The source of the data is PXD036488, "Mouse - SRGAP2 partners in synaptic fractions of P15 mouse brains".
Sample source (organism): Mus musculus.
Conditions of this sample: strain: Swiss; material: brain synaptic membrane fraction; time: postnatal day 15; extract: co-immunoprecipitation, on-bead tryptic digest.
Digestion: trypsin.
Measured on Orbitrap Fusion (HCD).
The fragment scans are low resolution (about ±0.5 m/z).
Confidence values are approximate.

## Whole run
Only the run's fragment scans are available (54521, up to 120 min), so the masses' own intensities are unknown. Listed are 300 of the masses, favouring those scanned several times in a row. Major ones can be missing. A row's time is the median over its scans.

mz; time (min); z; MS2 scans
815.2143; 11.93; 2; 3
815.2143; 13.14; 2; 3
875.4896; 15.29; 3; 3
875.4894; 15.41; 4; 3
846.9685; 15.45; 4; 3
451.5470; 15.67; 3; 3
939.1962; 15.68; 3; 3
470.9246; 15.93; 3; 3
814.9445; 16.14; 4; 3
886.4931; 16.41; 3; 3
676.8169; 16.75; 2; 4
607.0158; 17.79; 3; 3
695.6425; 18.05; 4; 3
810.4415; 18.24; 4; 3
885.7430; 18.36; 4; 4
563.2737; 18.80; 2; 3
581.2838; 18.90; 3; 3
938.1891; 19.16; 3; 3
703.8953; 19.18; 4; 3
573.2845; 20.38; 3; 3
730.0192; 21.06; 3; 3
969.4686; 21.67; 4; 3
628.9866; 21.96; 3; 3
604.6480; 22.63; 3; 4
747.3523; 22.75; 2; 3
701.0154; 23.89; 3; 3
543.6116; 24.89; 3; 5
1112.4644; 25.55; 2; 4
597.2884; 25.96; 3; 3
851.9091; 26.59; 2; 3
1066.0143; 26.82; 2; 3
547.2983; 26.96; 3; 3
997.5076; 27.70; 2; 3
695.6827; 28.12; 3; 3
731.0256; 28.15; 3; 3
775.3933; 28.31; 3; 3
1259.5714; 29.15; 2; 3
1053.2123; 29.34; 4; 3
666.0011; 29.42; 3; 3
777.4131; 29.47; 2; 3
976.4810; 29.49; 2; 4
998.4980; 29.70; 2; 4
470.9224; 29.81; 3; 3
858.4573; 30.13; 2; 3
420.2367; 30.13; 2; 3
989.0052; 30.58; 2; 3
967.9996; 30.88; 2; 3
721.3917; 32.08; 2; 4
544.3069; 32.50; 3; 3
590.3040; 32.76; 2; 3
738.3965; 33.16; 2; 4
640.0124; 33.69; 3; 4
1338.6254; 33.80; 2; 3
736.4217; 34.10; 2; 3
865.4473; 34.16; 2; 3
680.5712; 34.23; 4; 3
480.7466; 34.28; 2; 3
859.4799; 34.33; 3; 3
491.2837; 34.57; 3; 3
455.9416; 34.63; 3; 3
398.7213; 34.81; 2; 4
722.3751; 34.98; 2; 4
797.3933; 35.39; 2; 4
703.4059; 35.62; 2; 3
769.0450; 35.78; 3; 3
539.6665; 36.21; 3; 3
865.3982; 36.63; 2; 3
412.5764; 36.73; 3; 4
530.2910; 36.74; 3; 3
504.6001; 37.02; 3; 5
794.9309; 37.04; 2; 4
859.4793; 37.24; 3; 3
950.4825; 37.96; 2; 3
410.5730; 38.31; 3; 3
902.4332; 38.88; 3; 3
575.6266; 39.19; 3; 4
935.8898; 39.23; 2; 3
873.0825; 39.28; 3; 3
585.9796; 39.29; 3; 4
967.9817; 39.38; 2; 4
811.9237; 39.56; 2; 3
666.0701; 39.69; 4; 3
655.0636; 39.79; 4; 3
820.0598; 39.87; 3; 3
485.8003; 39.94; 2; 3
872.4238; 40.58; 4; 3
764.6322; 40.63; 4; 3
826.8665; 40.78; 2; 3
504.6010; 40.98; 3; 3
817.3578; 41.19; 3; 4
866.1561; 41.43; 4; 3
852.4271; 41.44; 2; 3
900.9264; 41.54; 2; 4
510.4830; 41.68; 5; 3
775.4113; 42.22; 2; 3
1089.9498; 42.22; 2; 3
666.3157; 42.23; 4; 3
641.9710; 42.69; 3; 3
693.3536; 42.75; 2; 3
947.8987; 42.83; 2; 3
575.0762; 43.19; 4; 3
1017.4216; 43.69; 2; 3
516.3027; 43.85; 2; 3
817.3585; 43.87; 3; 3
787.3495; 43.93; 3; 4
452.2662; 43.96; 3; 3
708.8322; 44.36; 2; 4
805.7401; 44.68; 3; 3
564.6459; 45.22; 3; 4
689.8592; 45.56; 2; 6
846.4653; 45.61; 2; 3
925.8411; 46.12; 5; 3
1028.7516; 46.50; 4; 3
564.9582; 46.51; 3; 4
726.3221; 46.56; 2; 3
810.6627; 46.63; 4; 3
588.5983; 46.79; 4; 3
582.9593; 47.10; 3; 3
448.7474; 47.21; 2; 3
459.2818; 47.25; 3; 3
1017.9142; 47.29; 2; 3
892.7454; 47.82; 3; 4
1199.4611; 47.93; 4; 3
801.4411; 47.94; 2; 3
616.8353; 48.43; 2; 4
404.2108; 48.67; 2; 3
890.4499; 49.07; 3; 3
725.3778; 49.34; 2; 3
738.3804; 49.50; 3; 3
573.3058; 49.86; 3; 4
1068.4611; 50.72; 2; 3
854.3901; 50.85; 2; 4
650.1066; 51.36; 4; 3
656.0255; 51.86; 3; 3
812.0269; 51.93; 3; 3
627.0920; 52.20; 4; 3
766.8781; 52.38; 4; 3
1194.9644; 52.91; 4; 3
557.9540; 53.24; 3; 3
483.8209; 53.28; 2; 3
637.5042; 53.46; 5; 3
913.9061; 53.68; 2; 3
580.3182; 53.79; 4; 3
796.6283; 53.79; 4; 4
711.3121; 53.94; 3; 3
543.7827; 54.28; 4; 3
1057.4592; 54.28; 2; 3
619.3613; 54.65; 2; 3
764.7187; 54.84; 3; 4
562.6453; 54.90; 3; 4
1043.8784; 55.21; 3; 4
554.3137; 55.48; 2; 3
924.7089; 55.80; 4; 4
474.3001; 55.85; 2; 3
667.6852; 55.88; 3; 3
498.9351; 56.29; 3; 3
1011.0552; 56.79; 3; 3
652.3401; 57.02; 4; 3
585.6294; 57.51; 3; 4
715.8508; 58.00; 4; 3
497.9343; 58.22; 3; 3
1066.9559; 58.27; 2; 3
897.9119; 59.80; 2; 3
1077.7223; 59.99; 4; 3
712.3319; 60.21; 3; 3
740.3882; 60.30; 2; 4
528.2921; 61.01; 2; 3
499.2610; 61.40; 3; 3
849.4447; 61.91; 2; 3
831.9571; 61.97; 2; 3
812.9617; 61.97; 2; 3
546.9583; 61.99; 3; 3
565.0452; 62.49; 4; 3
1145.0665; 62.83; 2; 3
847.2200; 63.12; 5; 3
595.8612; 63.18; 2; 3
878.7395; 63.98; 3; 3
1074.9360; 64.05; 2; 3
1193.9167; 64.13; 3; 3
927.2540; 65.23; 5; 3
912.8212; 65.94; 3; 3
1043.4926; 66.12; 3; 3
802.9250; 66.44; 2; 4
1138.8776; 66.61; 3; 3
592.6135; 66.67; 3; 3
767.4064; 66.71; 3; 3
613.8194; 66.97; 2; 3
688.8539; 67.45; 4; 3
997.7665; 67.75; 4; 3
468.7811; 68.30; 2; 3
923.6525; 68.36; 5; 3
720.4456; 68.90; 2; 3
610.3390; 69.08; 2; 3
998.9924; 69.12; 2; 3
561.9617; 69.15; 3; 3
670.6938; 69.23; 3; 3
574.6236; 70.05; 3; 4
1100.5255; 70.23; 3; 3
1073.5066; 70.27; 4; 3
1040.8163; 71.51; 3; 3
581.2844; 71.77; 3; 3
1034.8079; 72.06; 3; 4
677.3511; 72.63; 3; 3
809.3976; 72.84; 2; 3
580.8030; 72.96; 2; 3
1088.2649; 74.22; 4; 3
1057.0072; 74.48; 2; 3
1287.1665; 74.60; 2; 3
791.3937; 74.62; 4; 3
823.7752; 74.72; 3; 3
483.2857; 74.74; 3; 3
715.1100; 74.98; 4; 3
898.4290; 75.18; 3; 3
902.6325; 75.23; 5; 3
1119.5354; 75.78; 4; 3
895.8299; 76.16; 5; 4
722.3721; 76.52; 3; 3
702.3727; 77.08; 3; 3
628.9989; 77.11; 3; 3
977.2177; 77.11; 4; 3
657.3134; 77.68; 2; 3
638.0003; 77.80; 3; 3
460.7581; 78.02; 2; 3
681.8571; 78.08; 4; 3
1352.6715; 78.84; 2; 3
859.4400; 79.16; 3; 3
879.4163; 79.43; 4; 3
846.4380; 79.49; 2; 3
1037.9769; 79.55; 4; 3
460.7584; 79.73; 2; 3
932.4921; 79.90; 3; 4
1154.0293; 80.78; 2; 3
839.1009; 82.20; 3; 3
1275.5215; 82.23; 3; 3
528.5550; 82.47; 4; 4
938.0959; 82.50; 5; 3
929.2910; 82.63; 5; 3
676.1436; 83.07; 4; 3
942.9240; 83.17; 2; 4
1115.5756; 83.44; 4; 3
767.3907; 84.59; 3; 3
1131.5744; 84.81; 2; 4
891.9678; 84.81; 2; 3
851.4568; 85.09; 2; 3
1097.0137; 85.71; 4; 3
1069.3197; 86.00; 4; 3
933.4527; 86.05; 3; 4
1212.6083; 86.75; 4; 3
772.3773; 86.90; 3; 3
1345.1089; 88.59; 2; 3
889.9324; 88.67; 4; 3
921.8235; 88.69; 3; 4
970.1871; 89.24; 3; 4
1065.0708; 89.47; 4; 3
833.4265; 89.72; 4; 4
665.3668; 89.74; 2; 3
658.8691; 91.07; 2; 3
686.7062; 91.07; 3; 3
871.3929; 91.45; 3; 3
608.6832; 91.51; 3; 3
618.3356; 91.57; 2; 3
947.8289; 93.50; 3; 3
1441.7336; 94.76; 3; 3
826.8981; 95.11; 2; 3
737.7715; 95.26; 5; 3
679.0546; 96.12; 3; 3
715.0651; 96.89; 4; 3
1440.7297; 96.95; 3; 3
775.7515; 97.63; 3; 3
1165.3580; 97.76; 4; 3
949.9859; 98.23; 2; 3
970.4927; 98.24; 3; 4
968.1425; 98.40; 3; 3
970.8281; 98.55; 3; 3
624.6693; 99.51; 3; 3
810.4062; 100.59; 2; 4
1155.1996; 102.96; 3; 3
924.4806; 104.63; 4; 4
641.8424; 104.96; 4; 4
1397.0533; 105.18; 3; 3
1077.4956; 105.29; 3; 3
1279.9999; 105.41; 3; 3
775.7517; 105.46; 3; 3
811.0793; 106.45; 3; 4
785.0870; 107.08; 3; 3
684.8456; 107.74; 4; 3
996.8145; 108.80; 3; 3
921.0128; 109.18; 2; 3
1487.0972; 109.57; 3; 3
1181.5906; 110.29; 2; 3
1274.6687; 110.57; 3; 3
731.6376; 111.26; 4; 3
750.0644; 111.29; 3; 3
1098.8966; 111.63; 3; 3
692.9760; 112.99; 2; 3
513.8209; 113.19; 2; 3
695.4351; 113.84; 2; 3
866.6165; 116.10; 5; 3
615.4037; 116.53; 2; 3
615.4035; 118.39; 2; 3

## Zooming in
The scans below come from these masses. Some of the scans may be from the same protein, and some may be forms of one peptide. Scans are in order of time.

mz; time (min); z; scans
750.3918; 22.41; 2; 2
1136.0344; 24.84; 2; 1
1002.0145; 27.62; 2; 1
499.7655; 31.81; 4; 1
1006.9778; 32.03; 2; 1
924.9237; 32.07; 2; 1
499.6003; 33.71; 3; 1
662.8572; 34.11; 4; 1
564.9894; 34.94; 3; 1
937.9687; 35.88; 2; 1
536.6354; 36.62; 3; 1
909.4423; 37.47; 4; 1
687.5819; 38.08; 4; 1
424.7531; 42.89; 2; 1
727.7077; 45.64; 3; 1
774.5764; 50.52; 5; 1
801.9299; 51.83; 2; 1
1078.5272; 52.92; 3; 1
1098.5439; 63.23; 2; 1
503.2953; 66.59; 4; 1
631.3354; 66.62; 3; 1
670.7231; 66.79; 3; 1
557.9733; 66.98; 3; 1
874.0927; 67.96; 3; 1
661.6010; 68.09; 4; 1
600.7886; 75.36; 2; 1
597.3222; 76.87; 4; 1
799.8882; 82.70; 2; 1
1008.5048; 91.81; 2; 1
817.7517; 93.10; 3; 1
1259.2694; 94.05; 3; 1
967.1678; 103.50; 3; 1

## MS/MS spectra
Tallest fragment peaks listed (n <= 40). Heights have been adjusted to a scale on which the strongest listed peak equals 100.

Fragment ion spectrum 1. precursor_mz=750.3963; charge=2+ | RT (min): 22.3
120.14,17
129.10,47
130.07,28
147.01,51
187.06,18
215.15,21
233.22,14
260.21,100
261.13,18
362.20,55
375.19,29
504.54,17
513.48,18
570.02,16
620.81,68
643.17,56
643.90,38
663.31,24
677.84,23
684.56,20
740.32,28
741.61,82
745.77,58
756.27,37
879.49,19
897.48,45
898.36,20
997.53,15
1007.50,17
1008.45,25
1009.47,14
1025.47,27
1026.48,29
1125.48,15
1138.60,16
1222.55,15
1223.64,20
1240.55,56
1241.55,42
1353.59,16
Best hit: VDFLQHQEKDIK - confident, 99%
From: RNA-binding protein 26 (Rbm26, Q6NZN0)
Peaks accounted for: 260.21 = y2 | 741.61 = parent-H2O++ | 620.81 = b10++ | 643.17 = y10++ | 1240.55 = b10 | 362.20 = b3 | 147.01 = y1 | 129.10 = y1-H2O | 897.48 = y7 | 1241.55 = b10 iso1 | 375.19 = y3 | 740.32 = b6 | 1025.47 = y8 | 1008.45 = y8-NH3 | 215.15 = b2 | 898.36 = y7 iso1 | 1223.64 = b10-NH3 | 879.49 = y7-H2O | 513.48 = y8++ | 187.06 = a2 | 1007.50 = y8-H2O | 120.14 = F immonium | 1138.60 = y9 | 570.02 = y9++ | 1353.59 = b11 | 1125.48 = b9 | 1222.55 = b10-H2O | 997.53 = b8 | 1009.47 = y8-NH3 iso1

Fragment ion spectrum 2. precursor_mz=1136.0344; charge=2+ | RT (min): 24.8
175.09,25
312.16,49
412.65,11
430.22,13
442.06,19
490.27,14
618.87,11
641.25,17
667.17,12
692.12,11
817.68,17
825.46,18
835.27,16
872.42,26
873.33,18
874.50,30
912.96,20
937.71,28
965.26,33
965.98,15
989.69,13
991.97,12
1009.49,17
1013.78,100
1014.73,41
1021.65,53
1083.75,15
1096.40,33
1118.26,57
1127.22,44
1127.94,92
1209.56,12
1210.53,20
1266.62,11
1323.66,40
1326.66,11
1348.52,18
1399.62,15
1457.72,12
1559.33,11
Best hit: NDLSSSSGSLNLSHGSSSLEHR - confident, 99%
From: Rho guanine nucleotide exchange factor 10 (Arhgef10, Q8C033)
Peaks accounted for: 1127.94 = parent-NH3++ | 1021.65 = y20++ | 312.16 = y2 | 1127.22 = parent-H2O++ | 1323.66 = y12 | 965.26 = y19++ | 1096.40 = y10 | 872.42 = y8 | 175.09 = y1 | 873.33 = y8 iso1 | 825.46 = y16-H2O++ | 1009.49 = y9 | 641.25 = y5 | 835.27 = b9 | 1399.62 = b14 | 430.22 = b4 | 1209.56 = y11

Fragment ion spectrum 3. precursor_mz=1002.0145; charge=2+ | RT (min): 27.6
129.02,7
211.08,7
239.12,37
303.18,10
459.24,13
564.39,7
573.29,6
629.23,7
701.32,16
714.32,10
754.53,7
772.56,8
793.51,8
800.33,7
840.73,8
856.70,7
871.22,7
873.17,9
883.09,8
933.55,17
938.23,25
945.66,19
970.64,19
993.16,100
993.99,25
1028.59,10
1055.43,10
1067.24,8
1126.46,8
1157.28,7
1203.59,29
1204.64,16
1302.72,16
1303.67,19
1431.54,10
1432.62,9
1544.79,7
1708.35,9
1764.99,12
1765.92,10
Best hit: HTGYLEVSEQSQELVRK - confident, 99%
From: tRNA methyltransferase 10 homolog C (Trmt10c, Q3UFY8)
Peaks accounted for: 993.16 = parent-H2O++ | 239.12 = b2 | 1203.59 = y10 | 933.55 = y16++ | 701.32 = b6 | 1302.72 = y11 | 1204.64 = y10 iso1 | 459.24 = b4 | 1764.99 = y15 | 1765.92 = y15 iso1 | 303.18 = y2 | 1126.46 = b10-H2O | 883.09 = y15++ | 772.56 = y6 | 211.08 = a2 | 800.33 = b7 | 129.02 = y1-H2O | 754.53 = y6-H2O | 1544.79 = y13

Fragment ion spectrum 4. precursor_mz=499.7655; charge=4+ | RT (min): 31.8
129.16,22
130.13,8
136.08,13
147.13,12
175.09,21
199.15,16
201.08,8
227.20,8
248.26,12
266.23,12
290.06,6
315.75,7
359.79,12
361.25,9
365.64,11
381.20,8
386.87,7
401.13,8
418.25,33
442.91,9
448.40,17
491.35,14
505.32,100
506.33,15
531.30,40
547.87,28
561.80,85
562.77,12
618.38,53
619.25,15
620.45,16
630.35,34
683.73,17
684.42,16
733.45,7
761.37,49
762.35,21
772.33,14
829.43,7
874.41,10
Best hit: HGAEDRTQNIIMVLKDR - confident, 99%
From: Protein unc-13 homolog A (Unc13a, Q4KUS2)
Peaks accounted for: 505.32 = b9++ | 561.80 = b10++ | 618.38 = b11++ | 761.37 = y6 | 531.30 = y4 | 630.35 = y5 | 418.25 = y3 | 175.09 = y1 | 762.35 = y6 iso1 | 448.40 = b8++ | 683.73 = b12++ | 620.45 = y16+++ | 266.23 = y4++ or b3 | 874.41 = y7 | 381.20 = y6++ | 401.13 = y3-NH3 | 315.75 = y5++ | 733.45 = b13++ | 290.06 = y2

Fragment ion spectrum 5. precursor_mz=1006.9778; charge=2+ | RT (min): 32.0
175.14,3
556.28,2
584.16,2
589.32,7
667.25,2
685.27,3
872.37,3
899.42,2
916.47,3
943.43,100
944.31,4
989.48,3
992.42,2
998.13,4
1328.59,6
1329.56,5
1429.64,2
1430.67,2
Best hit: EGPHYTPPISNYQAPEGR - tentative, 60%
From: Large ribosomal subunit protein mL40 (Mrpl40, Q9Z2Q5), if the peptide is right
Peaks accounted for: 998.13 = parent-H2O++ | 175.14 = y1 | 916.47 = y8-H2O | 685.27 = b6 | 1429.64 = y13 | 667.25 = b6-H2O | 1430.67 = y13 iso1 | 992.42 = b9 | 584.16 = b5 | 556.28 = a5

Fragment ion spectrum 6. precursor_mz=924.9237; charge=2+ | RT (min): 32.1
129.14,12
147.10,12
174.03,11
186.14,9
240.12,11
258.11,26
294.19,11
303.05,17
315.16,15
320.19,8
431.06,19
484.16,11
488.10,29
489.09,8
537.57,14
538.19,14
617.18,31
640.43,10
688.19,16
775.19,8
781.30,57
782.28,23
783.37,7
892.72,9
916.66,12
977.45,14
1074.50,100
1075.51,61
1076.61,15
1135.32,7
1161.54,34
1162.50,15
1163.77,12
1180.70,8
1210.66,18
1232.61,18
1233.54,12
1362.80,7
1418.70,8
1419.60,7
Best hit: [+42.0106]-MEQGEASPPVPAEHEAK - confident, 99%
From: Rho guanine nucleotide exchange factor 10 (Arhgef10, Q8C033)
Peaks accounted for: 1074.50 = y10 | 1075.51 = y10 iso1 | 781.30 = y7 | 1161.54 = y11 | 617.18 = b5 | 488.10 = b4 | 782.28 = y7 iso1 | 431.06 = b3 | 1232.61 = y12 | 303.05 = b2 | 688.19 = b6 | 1162.50 = y11 iso1 | 538.19 = y10++ | 977.45 = y9 | 129.14 = y1-H2O | 147.10 = y1 | 1233.54 = y12 iso1 | 174.03 = b1 | 484.16 = y4 | 775.19 = b7 | 1418.70 = y14 | 489.09 = b4 iso1 | 1419.60 = y14 iso1

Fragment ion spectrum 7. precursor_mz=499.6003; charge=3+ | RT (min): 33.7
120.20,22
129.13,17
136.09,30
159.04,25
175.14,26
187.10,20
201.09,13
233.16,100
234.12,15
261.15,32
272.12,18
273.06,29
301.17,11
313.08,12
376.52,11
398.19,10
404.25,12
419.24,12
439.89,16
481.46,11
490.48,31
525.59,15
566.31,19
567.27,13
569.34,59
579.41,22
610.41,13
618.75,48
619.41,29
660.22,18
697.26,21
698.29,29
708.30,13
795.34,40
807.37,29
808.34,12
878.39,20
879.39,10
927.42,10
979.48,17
Best hit: FIVSATAFQNKDR - confident, 99%
From: Rho guanine nucleotide exchange factor 10 (Arhgef10, Q8C033)
Peaks accounted for: 233.16 = a2 | 569.34 = y10++ | 618.75 = y11++ | 261.15 = b2 | 490.48 = y8++ | 807.37 = y6 | 273.06 = y2-NH3 | 619.41 = b6 | 175.14 = y1 | 878.39 = y7 | 272.12 = y2-H2O | 660.22 = y5 | 979.48 = y8 | 439.89 = y7++ | 808.34 = y6 iso1 | 419.24 = b8++ or a4 | 404.25 = y6++ | 301.17 = b6-H2O++ | 879.39 = y7 iso1

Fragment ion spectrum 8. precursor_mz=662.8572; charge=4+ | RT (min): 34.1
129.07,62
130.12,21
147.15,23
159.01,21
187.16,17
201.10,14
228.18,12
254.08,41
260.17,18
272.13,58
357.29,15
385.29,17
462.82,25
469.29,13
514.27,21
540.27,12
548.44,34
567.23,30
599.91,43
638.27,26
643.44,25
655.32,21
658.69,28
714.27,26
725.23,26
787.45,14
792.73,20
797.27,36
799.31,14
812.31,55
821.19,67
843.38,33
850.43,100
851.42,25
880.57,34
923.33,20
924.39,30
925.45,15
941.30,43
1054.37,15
Best hit: RQEQLKEDQQTVLKPQFYEIK - fairly confident, 90%
From: Nucleolar protein 10 (Nol10, Q5RJG1)
Peaks accounted for: 129.07 = a1 or y1-H2O | 272.13 = b4++ | 797.27 = b19+++ | 924.39 = y7 | 658.69 = parent-H2O++++ | 638.27 = b5-NH3 | 462.82 = y7++ | 147.15 = y1 | 655.32 = b5 | 514.27 = b8++ or a4 | 260.17 = y2 | 925.45 = y7 iso1 | 1054.37 = y17++ | 799.31 = b13++

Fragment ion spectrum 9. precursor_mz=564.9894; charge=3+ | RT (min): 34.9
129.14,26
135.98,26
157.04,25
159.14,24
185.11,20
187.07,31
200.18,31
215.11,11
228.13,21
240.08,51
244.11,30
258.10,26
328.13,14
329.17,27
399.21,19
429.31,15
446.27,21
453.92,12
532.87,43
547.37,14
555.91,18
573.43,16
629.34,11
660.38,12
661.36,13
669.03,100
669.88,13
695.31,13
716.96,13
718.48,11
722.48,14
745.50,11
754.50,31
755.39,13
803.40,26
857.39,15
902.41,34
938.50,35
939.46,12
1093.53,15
Best hit: VSAVPTEAPEVAKGIPK - fairly confident, 90%
From: Protein unc-13 homolog A (Unc13a, Q4KUS2)
Peaks accounted for: 669.03 = y13++ or b14++ | 240.08 = b3-H2O | 938.50 = y9 | 187.07 = b2 | 244.11 = y2 | 329.17 = a4 | 258.10 = b3 | 129.14 = y1-H2O | 159.14 = a2 | 695.31 = y7-NH3 | 939.46 = y9 iso1 | 718.48 = y14++

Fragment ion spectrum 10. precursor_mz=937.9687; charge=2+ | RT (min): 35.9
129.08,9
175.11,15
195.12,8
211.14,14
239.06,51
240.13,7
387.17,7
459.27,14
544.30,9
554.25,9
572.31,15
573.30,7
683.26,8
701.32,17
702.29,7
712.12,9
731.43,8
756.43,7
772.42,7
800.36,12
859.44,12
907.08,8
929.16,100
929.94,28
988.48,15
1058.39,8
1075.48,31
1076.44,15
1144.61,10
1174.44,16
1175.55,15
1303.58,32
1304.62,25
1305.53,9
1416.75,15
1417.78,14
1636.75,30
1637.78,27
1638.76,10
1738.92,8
Compared with scan 3, this peptide measures about 128.09 Da lighter. Recurring here: scan 3's b2, b4, b6 and b7. Shifted by that mass: scan 3's y2 to 175.11 (y1 here), y10 to 1075.48 (y9 here), y11 to 1174.44 (y10 here), y13 to 1416.75 (y12 here), y15 to 1636.75 (y14 here).
Best hit: HTGYLEVSEQSQELVR - confident, 99%
From: tRNA methyltransferase 10 homolog C (Trmt10c, Q3UFY8)
Peaks accounted for: 929.16 = parent-H2O++ | 239.06 = b2 | 1303.58 = y11 | 1075.48 = y9 | 1636.75 = y14 | 1637.78 = y14 iso1 | 1304.62 = y11 iso1 | 701.32 = b6 | 1174.44 = y10 | 572.31 = b5 | 175.11 = y1 | 1076.44 = y9 iso1 | 1175.55 = y10 iso1 | 1416.75 = y12 | 988.48 = y8 | 459.27 = b4 | 211.14 = a2 | 1417.78 = y12 iso1 | 800.36 = b7 | 859.44 = y7 | 1144.61 = b10 | 544.30 = a5 | 554.25 = b5-H2O | 731.43 = y6 | 683.26 = b6-H2O | 1058.39 = y9-NH3 | 573.30 = b5 iso1 | 387.17 = y3 | 772.42 = a7 | 702.29 = b6 iso1

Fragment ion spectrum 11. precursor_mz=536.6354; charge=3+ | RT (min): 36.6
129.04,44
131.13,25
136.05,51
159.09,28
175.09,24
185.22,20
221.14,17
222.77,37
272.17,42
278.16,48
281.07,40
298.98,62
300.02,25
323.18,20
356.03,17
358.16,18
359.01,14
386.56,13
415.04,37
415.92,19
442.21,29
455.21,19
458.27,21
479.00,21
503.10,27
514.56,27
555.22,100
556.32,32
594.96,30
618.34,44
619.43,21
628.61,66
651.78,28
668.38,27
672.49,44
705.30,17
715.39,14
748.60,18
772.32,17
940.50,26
Best hit: NKIVYPPQLPGEPR - confident, 98%
From: Large ribosomal subunit protein uL22m (Mrpl22, Q8BU88)
Peaks accounted for: 555.22 = y5 | 136.05 = Y immonium | 278.16 = y5++ | 618.34 = b5 | 272.17 = y2 | 556.32 = y5 iso1 | 668.38 = y6 | 940.50 = b8 | 175.09 = y1 | 458.27 = y4 | 619.43 = b5 iso1 | 455.21 = b4 | 358.16 = b6++ | 715.39 = b6

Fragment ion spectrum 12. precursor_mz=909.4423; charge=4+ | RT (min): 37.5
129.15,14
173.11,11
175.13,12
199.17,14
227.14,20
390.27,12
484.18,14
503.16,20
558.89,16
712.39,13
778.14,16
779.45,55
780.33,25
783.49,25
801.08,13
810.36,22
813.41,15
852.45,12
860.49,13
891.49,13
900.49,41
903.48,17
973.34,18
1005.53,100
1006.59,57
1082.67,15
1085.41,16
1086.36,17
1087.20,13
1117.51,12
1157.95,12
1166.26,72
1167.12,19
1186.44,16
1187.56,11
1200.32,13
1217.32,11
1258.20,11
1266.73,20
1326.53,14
Best hit: LSSGADGNNSSLNSPASFSGHTTPSQQPEPVVHSLK - fairly confident, 90%
From: Coiled-coil domain-containing protein 85A (Ccdc85a, Q5SP85)
Peaks accounted for: 1005.53 = y9 | 1166.26 = y22++ | 1006.59 = y9 iso1 | 779.45 = y7 | 780.33 = y7 iso1 | 1266.73 = y24++ | 503.16 = y9++ or a6 | 973.34 = b11-NH3 | 1086.36 = b12-NH3 or b23-H2O++ | 903.48 = b10 | 1085.41 = b12-H2O | 129.15 = y1-H2O | 484.18 = y4 | 891.49 = y8-NH3 | 390.27 = y7++ | 1117.51 = y21++ | 173.11 = a2 or b4++ | 1217.32 = b13

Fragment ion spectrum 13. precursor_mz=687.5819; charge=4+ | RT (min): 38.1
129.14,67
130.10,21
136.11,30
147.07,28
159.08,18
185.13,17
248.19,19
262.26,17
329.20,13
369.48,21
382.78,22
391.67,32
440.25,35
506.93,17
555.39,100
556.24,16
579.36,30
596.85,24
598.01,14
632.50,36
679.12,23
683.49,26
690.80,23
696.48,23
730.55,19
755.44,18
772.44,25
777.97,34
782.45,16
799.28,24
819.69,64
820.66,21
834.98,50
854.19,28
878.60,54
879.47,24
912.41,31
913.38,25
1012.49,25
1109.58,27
Best hit: EGPHYTPPISNYQAPEGRYNDITK - fairly confident, 90%
From: Large ribosomal subunit protein mL40 (Mrpl40, Q9Z2Q5)
Peaks accounted for: 129.14 = y1-H2O | 878.60 = y15++ | 834.98 = y14++ | 632.50 = y11++ | 440.25 = b8++ | 777.97 = y13++ | 391.67 = b7++ | 136.11 = Y immonium | 147.07 = y1 | 596.85 = y10++ | 696.48 = y12++ | 679.12 = b12++ | 248.19 = y2 | 159.08 = a2 | 782.45 = b7

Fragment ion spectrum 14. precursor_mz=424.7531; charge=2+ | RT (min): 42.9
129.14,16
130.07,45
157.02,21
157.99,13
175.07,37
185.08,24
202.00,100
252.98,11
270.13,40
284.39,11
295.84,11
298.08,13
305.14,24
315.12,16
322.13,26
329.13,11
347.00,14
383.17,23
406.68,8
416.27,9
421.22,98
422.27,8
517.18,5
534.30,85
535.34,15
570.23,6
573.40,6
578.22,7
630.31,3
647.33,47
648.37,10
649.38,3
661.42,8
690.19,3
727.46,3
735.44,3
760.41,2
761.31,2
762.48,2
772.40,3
Best hit: SNLLVFR - confident, 99%
From: Tyrosine-protein kinase JAK2 (Jak2, Q62120)
Peaks accounted for: 202.00 = b2 | 421.22 = y3 | 534.30 = y4 | 647.33 = y5 | 175.07 = y1 | 322.13 = y2 | 305.14 = y2-NH3 | 185.08 = b2-NH3 | 157.02 = y1-H2O | 315.12 = b3 | 535.34 = y4 iso1 | 298.08 = b3-NH3 | 648.37 = y5 iso1 | 422.27 = y3 iso1 | 517.18 = y4-NH3 | 630.31 = y5-NH3

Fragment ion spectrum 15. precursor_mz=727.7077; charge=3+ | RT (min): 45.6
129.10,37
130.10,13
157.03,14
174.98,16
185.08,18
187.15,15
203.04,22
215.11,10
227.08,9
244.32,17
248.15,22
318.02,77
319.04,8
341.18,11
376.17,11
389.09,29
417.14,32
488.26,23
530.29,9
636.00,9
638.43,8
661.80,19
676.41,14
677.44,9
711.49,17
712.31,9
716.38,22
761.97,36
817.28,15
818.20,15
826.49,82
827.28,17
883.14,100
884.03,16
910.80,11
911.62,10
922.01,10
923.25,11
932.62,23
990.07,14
Best hit: SDDVIETVYNDRGEIVKTK - confident, 99%
From: Rho guanine nucleotide exchange factor 10 (Arhgef10, Q8C033)
Peaks accounted for: 883.14 = y15++ | 826.49 = y14++ | 318.02 = b3 | 129.10 = y1-H2O | 761.97 = y13++ | 417.14 = b4 | 932.62 = y16++ | 248.15 = y2 | 203.04 = b2 | 661.80 = y11++ | 185.08 = b2-H2O | 711.49 = y12++ | 174.98 = a2 | 990.07 = y17++ | 376.17 = y3 | 530.29 = b5

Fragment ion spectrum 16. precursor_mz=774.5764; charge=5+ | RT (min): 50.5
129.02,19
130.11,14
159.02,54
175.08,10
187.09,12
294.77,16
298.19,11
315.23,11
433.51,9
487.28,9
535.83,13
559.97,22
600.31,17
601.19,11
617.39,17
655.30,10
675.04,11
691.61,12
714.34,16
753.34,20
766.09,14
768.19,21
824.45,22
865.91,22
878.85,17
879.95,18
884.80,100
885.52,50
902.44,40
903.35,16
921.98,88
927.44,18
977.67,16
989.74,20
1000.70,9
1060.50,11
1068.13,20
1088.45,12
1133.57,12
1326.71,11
Best hit: no confident match

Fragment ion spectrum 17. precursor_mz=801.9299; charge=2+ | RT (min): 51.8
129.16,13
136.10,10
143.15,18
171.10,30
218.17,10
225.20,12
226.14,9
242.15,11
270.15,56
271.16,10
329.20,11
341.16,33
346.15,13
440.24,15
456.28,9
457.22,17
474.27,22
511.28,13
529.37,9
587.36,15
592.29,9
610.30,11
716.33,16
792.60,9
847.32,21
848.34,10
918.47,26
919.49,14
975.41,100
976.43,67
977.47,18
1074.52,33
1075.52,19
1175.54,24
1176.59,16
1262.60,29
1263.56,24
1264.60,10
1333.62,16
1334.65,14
Best hit: GLVASTVGAMEIQQAK - confident, 99%
From: Rho guanine nucleotide exchange factor 10 (Arhgef10, Q8C033)
Peaks accounted for: 975.41 = y9 | 976.43 = y9 iso1 | 270.15 = b3 | 341.16 = b4 | 1074.52 = y10 | 171.10 = b2 | 1262.60 = y12 | 918.47 = y8 | 1263.56 = y12 iso1 | 1175.54 = y11 | 474.27 = y4 | 847.32 = y7 | 1075.52 = y10 iso1 | 143.15 = a2 | 457.22 = y4-NH3 | 716.33 = y6 | 1333.62 = y13 | 1176.59 = y11 iso1 | 587.36 = y5 | 1334.65 = y13 iso1 | 919.49 = y8 iso1 | 129.16 = y1-H2O | 511.28 = b6-H2O | 346.15 = y3 | 242.15 = a3 | 329.20 = y3-NH3 | 610.30 = b7-H2O | 848.34 = y7 iso1 | 218.17 = y2 | 456.28 = y4-H2O | 529.37 = b6

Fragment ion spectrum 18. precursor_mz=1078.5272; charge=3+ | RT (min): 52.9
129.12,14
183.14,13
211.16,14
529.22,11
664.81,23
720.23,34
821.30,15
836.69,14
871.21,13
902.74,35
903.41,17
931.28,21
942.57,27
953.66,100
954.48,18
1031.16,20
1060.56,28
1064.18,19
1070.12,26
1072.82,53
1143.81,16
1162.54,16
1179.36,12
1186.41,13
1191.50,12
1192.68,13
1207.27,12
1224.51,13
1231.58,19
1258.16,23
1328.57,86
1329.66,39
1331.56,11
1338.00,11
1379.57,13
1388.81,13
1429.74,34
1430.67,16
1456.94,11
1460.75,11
Best hit: RDTSLFPFEKEGPHYTPPISNYQAPEGR - fairly confident, 90%
From: Large ribosomal subunit protein mL40 (Mrpl40, Q9Z2Q5)
Peaks accounted for: 953.66 = b16++ | 1328.57 = y12 | 1072.82 = parent-H2O+++ | 1329.66 = y12 iso1 | 1429.74 = y13 | 720.23 = b6 | 942.57 = y17++ | 664.81 = y12++ | 1231.58 = y11 | 903.41 = b15++ | 1430.67 = y13 iso1 | 821.30 = b14++ | 129.12 = a1 | 1379.57 = b24-H2O++ or a12 | 1388.81 = b24++ | 1331.56 = y23++ | 529.22 = y5

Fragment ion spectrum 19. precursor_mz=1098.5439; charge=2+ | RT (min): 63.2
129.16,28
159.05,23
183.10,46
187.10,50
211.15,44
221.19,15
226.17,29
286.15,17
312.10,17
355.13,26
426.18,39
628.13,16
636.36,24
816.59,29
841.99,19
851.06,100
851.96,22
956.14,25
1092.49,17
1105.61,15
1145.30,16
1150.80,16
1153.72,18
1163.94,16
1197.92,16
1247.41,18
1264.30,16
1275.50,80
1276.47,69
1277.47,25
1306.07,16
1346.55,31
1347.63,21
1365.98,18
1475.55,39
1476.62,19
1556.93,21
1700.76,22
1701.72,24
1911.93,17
Best hit: SVVPLPQEAPESTTSTYSFR - fairly confident, 90%
From: Neurotensin receptor type 2 (Ntsr2, P70310)
Peaks accounted for: 851.06 = y15++ | 1275.50 = y11 | 1276.47 = y11 iso1 | 187.10 = b2 | 1475.55 = y13 | 1346.55 = y12 | 355.13 = a4 | 956.14 = y17++ | 1701.72 = y15 iso1 | 159.05 = a2 | 1700.76 = y15 | 1347.63 = y12 iso1 | 1476.62 = y13 iso1 | 841.99 = y15-H2O++ | 286.15 = b3

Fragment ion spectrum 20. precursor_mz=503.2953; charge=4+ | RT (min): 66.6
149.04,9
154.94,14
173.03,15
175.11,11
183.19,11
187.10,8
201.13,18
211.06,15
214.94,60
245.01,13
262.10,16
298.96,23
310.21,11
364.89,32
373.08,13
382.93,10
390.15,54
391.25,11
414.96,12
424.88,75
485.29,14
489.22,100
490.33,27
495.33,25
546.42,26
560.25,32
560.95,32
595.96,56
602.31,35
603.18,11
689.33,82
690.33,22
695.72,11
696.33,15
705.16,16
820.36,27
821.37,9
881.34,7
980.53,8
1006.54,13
Best hit: RKPIPLVSDLAMSLVQSR - confident, 99%
From: Protein unc-13 homolog A (Unc13a, Q4KUS2)
Peaks accounted for: 489.22 = y4 | 689.33 = y6 | 595.96 = b11++ | 390.15 = y3 | 602.31 = y5 | 560.25 = y10++ or b10++ | 490.33 = y4 iso1 | 820.36 = y7 | 495.33 = b4 | 690.33 = y6 iso1 | 262.10 = y2 | 705.16 = b13++ | 696.33 = b13-NH3++ or b13-H2O++ | 373.08 = y3-NH3 | 1006.54 = b9 | 245.01 = y2-NH3 or y4++ | 391.25 = y3 iso1 | 603.18 = y5 iso1 | 175.11 = y1 | 821.37 = y7 iso1

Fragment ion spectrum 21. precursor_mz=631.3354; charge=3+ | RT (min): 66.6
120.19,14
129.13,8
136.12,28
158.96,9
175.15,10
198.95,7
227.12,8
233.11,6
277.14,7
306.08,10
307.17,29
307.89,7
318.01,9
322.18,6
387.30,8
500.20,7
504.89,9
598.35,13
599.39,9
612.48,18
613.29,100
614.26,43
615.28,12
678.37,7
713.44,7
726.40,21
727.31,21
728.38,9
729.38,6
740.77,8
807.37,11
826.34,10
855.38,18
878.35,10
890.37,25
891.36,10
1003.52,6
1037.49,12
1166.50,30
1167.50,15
Best hit: LQREAEYFELPELVR - confident, 99%
From: BTB/POZ domain-containing protein KCTD12 (Kctd12, Q6WVG3)
Peaks accounted for: 613.29 = y5 | 614.26 = y5 iso1 | 1166.50 = b9 | 307.17 = y5++ | 136.12 = Y immonium | 890.37 = b7 | 727.31 = b6 | 726.40 = y6 | 855.38 = y7 | 1167.50 = b9 iso1 | 120.19 = F immonium | 598.35 = b5 | 1037.49 = b8 | 175.15 = y1 | 826.34 = y13++ | 891.36 = b7 iso1 | 728.38 = b6 iso1 | 387.30 = y3

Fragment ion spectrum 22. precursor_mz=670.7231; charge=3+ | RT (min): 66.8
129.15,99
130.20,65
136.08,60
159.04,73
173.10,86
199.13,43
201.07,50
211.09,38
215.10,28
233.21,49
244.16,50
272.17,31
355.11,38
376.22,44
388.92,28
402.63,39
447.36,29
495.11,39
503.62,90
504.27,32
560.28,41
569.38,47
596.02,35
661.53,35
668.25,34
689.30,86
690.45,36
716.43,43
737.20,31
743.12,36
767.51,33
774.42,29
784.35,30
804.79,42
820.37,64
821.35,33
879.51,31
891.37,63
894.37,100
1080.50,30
Same neutral mass as scan 20, at another charge and at about the same time. Recurring here: that scan's b4, b11++, y6 and y7.
Best hit: RKPIPLVSDLAMSLVQSR - fairly confident, 90%
From: Protein unc-13 homolog A (Unc13a, Q4KUS2)
Peaks accounted for: 129.15 = a1 | 503.62 = b9++ | 689.30 = y6 | 820.37 = y7 | 891.37 = y8 | 560.28 = y10++ or b10++ | 495.11 = b4 | 402.63 = b7++ | 690.45 = y6 iso1 | 596.02 = b11++ | 661.53 = b12++ | 821.35 = y7 iso1

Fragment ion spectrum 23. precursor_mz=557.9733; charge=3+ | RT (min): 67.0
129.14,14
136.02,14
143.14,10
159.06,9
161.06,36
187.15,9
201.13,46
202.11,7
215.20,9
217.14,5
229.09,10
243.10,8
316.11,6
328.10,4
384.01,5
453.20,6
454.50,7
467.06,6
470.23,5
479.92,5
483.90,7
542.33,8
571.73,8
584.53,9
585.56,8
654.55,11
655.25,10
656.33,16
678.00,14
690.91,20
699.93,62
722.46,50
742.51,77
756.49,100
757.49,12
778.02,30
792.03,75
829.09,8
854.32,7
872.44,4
Best hit: DLSLRVDQIRDSIAA - confident, 99%
From: Tyrosine-protein kinase JAK2 (Jak2, Q62120)
Peaks accounted for: 756.49 = b13++ | 792.03 = b14++ | 699.93 = b12++ | 722.46 = y13++ | 201.13 = a2 | 161.06 = y2 | 690.91 = b12-H2O++ | 656.33 = b11++ or a6 | 229.09 = b2 | 143.14 = y2-H2O | 215.20 = b4++ | 453.20 = y12+++ | 316.11 = b3 | 467.06 = b12+++

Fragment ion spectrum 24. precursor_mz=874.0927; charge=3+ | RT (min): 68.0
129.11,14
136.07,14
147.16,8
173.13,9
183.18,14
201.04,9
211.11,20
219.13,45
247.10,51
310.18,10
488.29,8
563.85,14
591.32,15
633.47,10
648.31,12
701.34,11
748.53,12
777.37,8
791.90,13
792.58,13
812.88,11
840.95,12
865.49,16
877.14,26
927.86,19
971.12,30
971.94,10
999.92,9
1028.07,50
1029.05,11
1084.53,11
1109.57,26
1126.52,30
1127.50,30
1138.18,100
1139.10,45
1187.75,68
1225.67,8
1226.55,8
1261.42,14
Best hit: VFVGYNSTGAELRHWSDMLANPR - confident, 99%
From: Synaptotagmin-1 (Syt1, P46096)
Peaks accounted for: 1138.18 = y20++ | 1187.75 = y21++ | 247.10 = b2 | 1028.07 = y18++ | 219.13 = a2 | 971.12 = y17++ | 877.14 = y15++ | 927.86 = y16++ | 1261.42 = y22++ | 136.07 = Y immonium | 748.53 = y12++ | 812.88 = y13++ | 701.34 = y6 | 1226.55 = y10

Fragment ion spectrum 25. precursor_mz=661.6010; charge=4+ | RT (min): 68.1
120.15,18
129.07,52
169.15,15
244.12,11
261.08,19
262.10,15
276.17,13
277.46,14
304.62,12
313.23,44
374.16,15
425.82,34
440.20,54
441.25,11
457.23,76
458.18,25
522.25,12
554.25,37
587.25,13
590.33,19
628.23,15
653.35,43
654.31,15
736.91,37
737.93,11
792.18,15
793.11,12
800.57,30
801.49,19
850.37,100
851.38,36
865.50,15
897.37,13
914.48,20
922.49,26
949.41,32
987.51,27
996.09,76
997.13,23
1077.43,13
Best hit: KTLNPVFNEQFTFKVPYSELGGK - confident, 99%
From: Synaptotagmin-1 (Syt1, P46096)
Peaks accounted for: 850.37 = y8 | 996.09 = y17++ | 457.23 = b4 | 440.20 = b4-NH3 | 129.07 = y1-H2O | 653.35 = b6 | 736.91 = y13++ | 554.25 = b5 | 851.38 = y8 iso1 | 425.82 = y8++ | 949.41 = y9 | 800.57 = y14++ or b7 | 922.49 = y16++ | 458.18 = b4 iso1 | 914.48 = b8 | 590.33 = y6 | 261.08 = y3 | 120.15 = F immonium | 374.16 = y4 | 865.50 = y15++ | 654.31 = b6 iso1 | 1077.43 = y10 | 897.37 = b15++ or b8-NH3 | 522.25 = b9++ | 244.12 = y3-NH3 | 441.25 = b4-NH3 iso1

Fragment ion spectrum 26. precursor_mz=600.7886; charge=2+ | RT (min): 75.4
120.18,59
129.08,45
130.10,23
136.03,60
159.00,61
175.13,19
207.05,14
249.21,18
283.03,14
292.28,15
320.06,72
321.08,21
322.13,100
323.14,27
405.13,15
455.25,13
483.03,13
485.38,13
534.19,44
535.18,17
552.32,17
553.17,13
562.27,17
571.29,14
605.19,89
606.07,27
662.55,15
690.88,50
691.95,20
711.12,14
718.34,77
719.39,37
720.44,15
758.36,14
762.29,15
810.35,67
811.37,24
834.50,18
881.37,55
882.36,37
Best hit: DGFYLAPDFR - confident, 99%
From: Ribosomal protein S6 kinase beta-1 (Rps6kb1, Q8BSK8)
Peaks accounted for: 322.13 = y2 | 605.19 = y5 | 718.34 = y6 | 320.06 = b3 | 136.03 = Y immonium | 120.18 = F immonium | 881.37 = y7 | 534.19 = y4 | 882.36 = y7 iso1 | 719.39 = y6 iso1 | 606.07 = y5 iso1 | 175.13 = y1 | 535.18 = y4 iso1 | 483.03 = b4

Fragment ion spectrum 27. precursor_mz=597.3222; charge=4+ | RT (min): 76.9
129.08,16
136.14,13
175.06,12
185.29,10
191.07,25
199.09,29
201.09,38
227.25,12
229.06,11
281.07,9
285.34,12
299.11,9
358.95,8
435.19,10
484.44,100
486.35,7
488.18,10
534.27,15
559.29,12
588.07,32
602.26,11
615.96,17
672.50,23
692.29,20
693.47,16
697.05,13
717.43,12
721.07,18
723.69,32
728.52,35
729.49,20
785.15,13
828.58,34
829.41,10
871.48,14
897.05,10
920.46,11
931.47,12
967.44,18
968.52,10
Best hit: AFLDFHSLPYQVVEVNPVRR - fairly confident, 90%
From: Prostaglandin E synthase 2 (Ptges2, Q8BWM0)
Peaks accounted for: 201.09 = b2-H2O | 728.52 = y12++ | 828.58 = y14++ | 723.69 = y18+++ | 191.07 = a2 | 534.27 = y9++ | 136.14 = Y immonium | 785.15 = y13++ | 931.47 = b8 | 175.06 = y1 | 897.05 = y15++ | 486.35 = y12+++

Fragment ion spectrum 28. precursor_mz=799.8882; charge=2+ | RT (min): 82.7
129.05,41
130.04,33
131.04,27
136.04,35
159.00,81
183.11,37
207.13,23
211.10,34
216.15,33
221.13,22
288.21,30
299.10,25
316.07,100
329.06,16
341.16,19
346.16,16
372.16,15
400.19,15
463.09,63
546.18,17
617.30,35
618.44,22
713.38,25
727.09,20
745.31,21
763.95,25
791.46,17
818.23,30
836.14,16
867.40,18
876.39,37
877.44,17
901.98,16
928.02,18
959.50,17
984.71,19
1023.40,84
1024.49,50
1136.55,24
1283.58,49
Best hit: WEFIFMQAEAQAK - confident, 99%
From: Regulator of G-protein signaling 7 (Rgs7, O54829)
Peaks accounted for: 316.07 = b2 | 1023.40 = y9 | 463.09 = b3 | 1024.49 = y9 iso1 | 1283.58 = y11 | 129.05 = y1-H2O | 876.39 = y8 | 617.30 = y6 | 288.21 = a2 | 1136.55 = y10 | 745.31 = y7 | 877.44 = y8 iso1 | 546.18 = y5 | 329.06 = y3-NH3 | 346.16 = y3 | 400.19 = y4-NH3

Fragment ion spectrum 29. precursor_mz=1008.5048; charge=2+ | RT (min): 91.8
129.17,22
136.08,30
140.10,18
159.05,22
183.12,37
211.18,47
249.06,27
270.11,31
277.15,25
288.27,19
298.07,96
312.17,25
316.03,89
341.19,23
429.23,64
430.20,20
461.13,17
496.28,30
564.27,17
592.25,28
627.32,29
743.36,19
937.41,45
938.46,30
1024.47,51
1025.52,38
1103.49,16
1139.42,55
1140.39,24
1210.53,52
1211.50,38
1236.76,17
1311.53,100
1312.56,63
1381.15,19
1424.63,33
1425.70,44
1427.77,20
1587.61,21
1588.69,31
Best hit: DSIIYLTADSPNVMTTFK - confident, 99%
From: tRNA methyltransferase 10 homolog C (Trmt10c, Q3UFY8)
Peaks accounted for: 1311.53 = y12 | 298.07 = b3-H2O | 316.03 = b3 | 429.23 = b4 | 1312.56 = y12 iso1 | 1139.42 = y10 | 1210.53 = y11 | 1024.47 = y9 | 937.41 = y8 | 1211.50 = y11 iso1 | 1025.52 = y9 iso1 | 1424.63 = y13 | 496.28 = y4 | 938.46 = y8 iso1 | 136.08 = Y immonium | 627.32 = y5 | 592.25 = b5 | 277.15 = y2-NH3 | 1140.39 = y10 iso1 | 129.17 = y1-H2O | 1587.61 = y14 | 430.20 = b4 iso1 | 564.27 = a5

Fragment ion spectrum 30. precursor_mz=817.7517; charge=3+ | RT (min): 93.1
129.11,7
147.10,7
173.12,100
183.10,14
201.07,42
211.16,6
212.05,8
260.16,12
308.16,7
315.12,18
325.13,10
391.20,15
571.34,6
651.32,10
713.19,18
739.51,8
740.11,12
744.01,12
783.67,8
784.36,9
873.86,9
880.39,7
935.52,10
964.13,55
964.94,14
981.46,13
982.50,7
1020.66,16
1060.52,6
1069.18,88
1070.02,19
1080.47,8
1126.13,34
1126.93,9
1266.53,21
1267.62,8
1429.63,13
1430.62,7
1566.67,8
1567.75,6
Best hit: SINPLGGFVHYGEVTNDFIMLK - confident, 99%
From: Large ribosomal subunit protein uL3 (Rpl3, P27659)
Peaks accounted for: 173.12 = a2 | 1069.18 = y19++ | 964.13 = y17++ | 201.07 = b2 | 1126.13 = y20++ | 1266.53 = y11 | 713.19 = y19+++ | 315.12 = b3 | 1020.66 = y18++ | 391.20 = y3 | 183.10 = b2-H2O | 981.46 = y8 | 1429.63 = y12 | 260.16 = y2 | 935.52 = y16++ | 651.32 = y5 | 784.36 = y13++ | 1566.67 = y13 | 1080.47 = y9 | 1267.62 = y11 iso1 | 129.11 = y1-H2O | 982.50 = y8 iso1 | 880.39 = y7 | 1430.62 = y12 iso1 | 147.10 = y1 | 1567.75 = y13 iso1

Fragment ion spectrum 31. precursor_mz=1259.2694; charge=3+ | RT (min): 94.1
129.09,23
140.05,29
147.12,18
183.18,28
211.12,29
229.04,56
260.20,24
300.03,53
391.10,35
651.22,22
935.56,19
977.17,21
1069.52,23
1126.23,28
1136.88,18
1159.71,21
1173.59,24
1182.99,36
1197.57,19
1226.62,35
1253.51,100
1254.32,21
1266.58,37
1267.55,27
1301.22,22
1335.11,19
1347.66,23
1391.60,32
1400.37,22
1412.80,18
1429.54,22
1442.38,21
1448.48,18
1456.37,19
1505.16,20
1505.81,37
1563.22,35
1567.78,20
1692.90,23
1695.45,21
Best hit: NNASTDYDLSDKSINPLGGFVHYGEVTN[+0.9840]DFIMLK - tentative, 45%; else NNASTDYDLSDKSINPLGGFVHYGEVTNDFIMLK isolated at M+1 - doubtful, 20%; else NNASTDYDLSDKSIN[+0.9840]PLGGFVHYGEVTNDFIMLK - doubtful, 10%
From: Large ribosomal subunit protein uL3 (Rpl3, P27659), if the peptide is right
Peaks accounted for (first sequence): 1253.51 = parent-H2O+++ | 229.04 = b2 | 300.03 = b3 | 1505.81 = y27++ or b28++ | 1182.99 = y21++ | 1563.22 = b29++ | 1226.62 = y22++ | 391.10 = y3 | 1391.60 = y25++ | 1126.23 = y20++ | 1267.55 = y11 | 1173.59 = b22++ | 260.20 = y2 | 129.09 = y1-H2O | 1069.52 = y19++ | 651.22 = y5 | 1695.45 = y30++ | 1159.71 = y31+++ | 1567.78 = y13 | 147.12 = y1 | 1448.48 = y26++ or b27++

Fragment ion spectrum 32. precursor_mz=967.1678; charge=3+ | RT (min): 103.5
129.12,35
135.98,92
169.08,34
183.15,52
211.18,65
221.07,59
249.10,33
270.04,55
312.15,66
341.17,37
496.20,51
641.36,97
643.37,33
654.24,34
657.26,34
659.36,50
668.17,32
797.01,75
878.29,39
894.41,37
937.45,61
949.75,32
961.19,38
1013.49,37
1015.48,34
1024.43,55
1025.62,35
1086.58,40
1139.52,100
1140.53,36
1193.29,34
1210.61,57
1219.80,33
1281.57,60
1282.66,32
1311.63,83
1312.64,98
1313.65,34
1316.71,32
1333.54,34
Against scan 29, the neutral mass is about 883.49 Da heavier. Shared peaks include scan 29's y4, y8, y9, y10, y11 and y12. Shifted by that mass: that scan's b4 to 1312.64 (b12 here).
Best hit: SPVDLFPKDSIIYLTADSPNVMTTFK - fairly confident, 90%
From: tRNA methyltransferase 10 homolog C (Trmt10c, Q3UFY8)
Peaks accounted for: 1139.52 = y10 | 1312.64 = b12 | 641.36 = b6-H2O | 135.98 = Y immonium | 1311.63 = y12 | 797.01 = y21+++ | 937.45 = y8 | 1210.61 = y11 | 1024.43 = y9 | 496.20 = y4 | 659.36 = b6 | 1086.58 = b10 | 961.19 = parent-H2O+++ | 1140.53 = y10 iso1 | 1025.62 = y9 iso1 | 129.12 = y1-H2O | 1313.65 = b12 iso1

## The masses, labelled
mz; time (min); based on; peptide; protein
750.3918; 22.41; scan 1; VDFLQHQEKDIK; Rbm26
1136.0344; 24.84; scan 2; NDLSSSSGSLNLSHGSSSLEHR; Arhgef10
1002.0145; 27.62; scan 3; HTGYLEVSEQSQELVRK; Trmt10c
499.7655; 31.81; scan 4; HGAEDRTQNIIMVLKDR; Unc13a
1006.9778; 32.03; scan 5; EGPHYTPPISNYQAPEGR (uncertain); Mrpl40, if the peptide is right
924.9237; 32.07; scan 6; [+42.0106]-MEQGEASPPVPAEHEAK; Arhgef10
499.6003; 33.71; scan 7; FIVSATAFQNKDR; Arhgef10
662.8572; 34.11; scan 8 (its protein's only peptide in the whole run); RQEQLKEDQQTVLKPQFYEIK; Nol10 (rests on one peptide)
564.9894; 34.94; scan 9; VSAVPTEAPEVAKGIPK; Unc13a
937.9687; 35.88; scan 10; HTGYLEVSEQSQELVR; Trmt10c
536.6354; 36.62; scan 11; NKIVYPPQLPGEPR; Mrpl22
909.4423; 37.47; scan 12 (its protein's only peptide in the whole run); LSSGADGNNSSLNSPASFSGHTTPSQQPEPVVHSLK; Ccdc85a (rests on one peptide)
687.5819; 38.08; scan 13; EGPHYTPPISNYQAPEGRYNDITK; Mrpl40
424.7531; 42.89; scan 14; SNLLVFR; Jak2
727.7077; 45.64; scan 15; SDDVIETVYNDRGEIVKTK; Arhgef10
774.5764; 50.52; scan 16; no label; -
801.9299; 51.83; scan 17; GLVASTVGAMEIQQAK; Arhgef10
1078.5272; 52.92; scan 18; RDTSLFPFEKEGPHYTPPISNYQAPEGR; Mrpl40
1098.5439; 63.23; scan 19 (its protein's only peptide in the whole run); SVVPLPQEAPESTTSTYSFR; Ntsr2 (rests on one peptide)
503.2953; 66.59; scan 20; RKPIPLVSDLAMSLVQSR; Unc13a
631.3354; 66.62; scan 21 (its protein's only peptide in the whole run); LQREAEYFELPELVR; Kctd12 (rests on one peptide)
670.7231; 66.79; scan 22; RKPIPLVSDLAMSLVQSR; Unc13a
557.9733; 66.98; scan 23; DLSLRVDQIRDSIAA; Jak2
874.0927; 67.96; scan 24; VFVGYNSTGAELRHWSDMLANPR; Syt1
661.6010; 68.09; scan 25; KTLNPVFNEQFTFKVPYSELGGK; Syt1
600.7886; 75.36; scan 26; DGFYLAPDFR; Rps6kb1
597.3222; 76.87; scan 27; AFLDFHSLPYQVVEVNPVRR; Ptges2
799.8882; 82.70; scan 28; WEFIFMQAEAQAK; Rgs7
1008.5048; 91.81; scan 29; DSIIYLTADSPNVMTTFK; Trmt10c
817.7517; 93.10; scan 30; SINPLGGFVHYGEVTNDFIMLK; Rpl3
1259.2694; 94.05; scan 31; NNASTDYDLSDKSINPLGGFVHYGEVTN[+0.9840]DFIMLK (only a guess); Rpl3, if the peptide is right
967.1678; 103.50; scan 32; SPVDLFPKDSIIYLTADSPNVMTTFK; Trmt10c

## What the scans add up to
- Scans 2, 6, 7, 15 and 17: 5 peptides of Rho guanine nucleotide exchange factor 10 (Arhgef10, Q8C033). These scans cover residues 1-17, 300-315, 620-638, 1191-1203 and 1254-1275 of its 1345 residues.
- Scans 3, 10, 29 and 32: 4 peptides of tRNA methyltransferase 10 homolog C (Trmt10c, Q3UFY8). These scans cover residues 272-297 and 376-392 of its 414 residues.
- Scans 4, 9, 20 and 22: 3 peptides of Protein unc-13 homolog A (Unc13a, Q4KUS2). These scans cover residues 397-413, 506-523 and 623-639 of its 1712 residues.
- Scans 13 and 18: 2 peptides of Large ribosomal subunit protein mL40 (Mrpl40, Q9Z2Q5). These scans cover residues 164-197 of its 206 residues. Scan 5 may belong here too.
- Scans 14 and 23: 2 peptides of Tyrosine-protein kinase JAK2 (Jak2, Q62120). These scans cover residues 507-513 and 1118-1132 of its 1132 residues.
- Scans 24 and 25: 2 peptides of Synaptotagmin-1 (Syt1, P46096). These scans cover residues 200-222 and 376-398 of its 421 residues.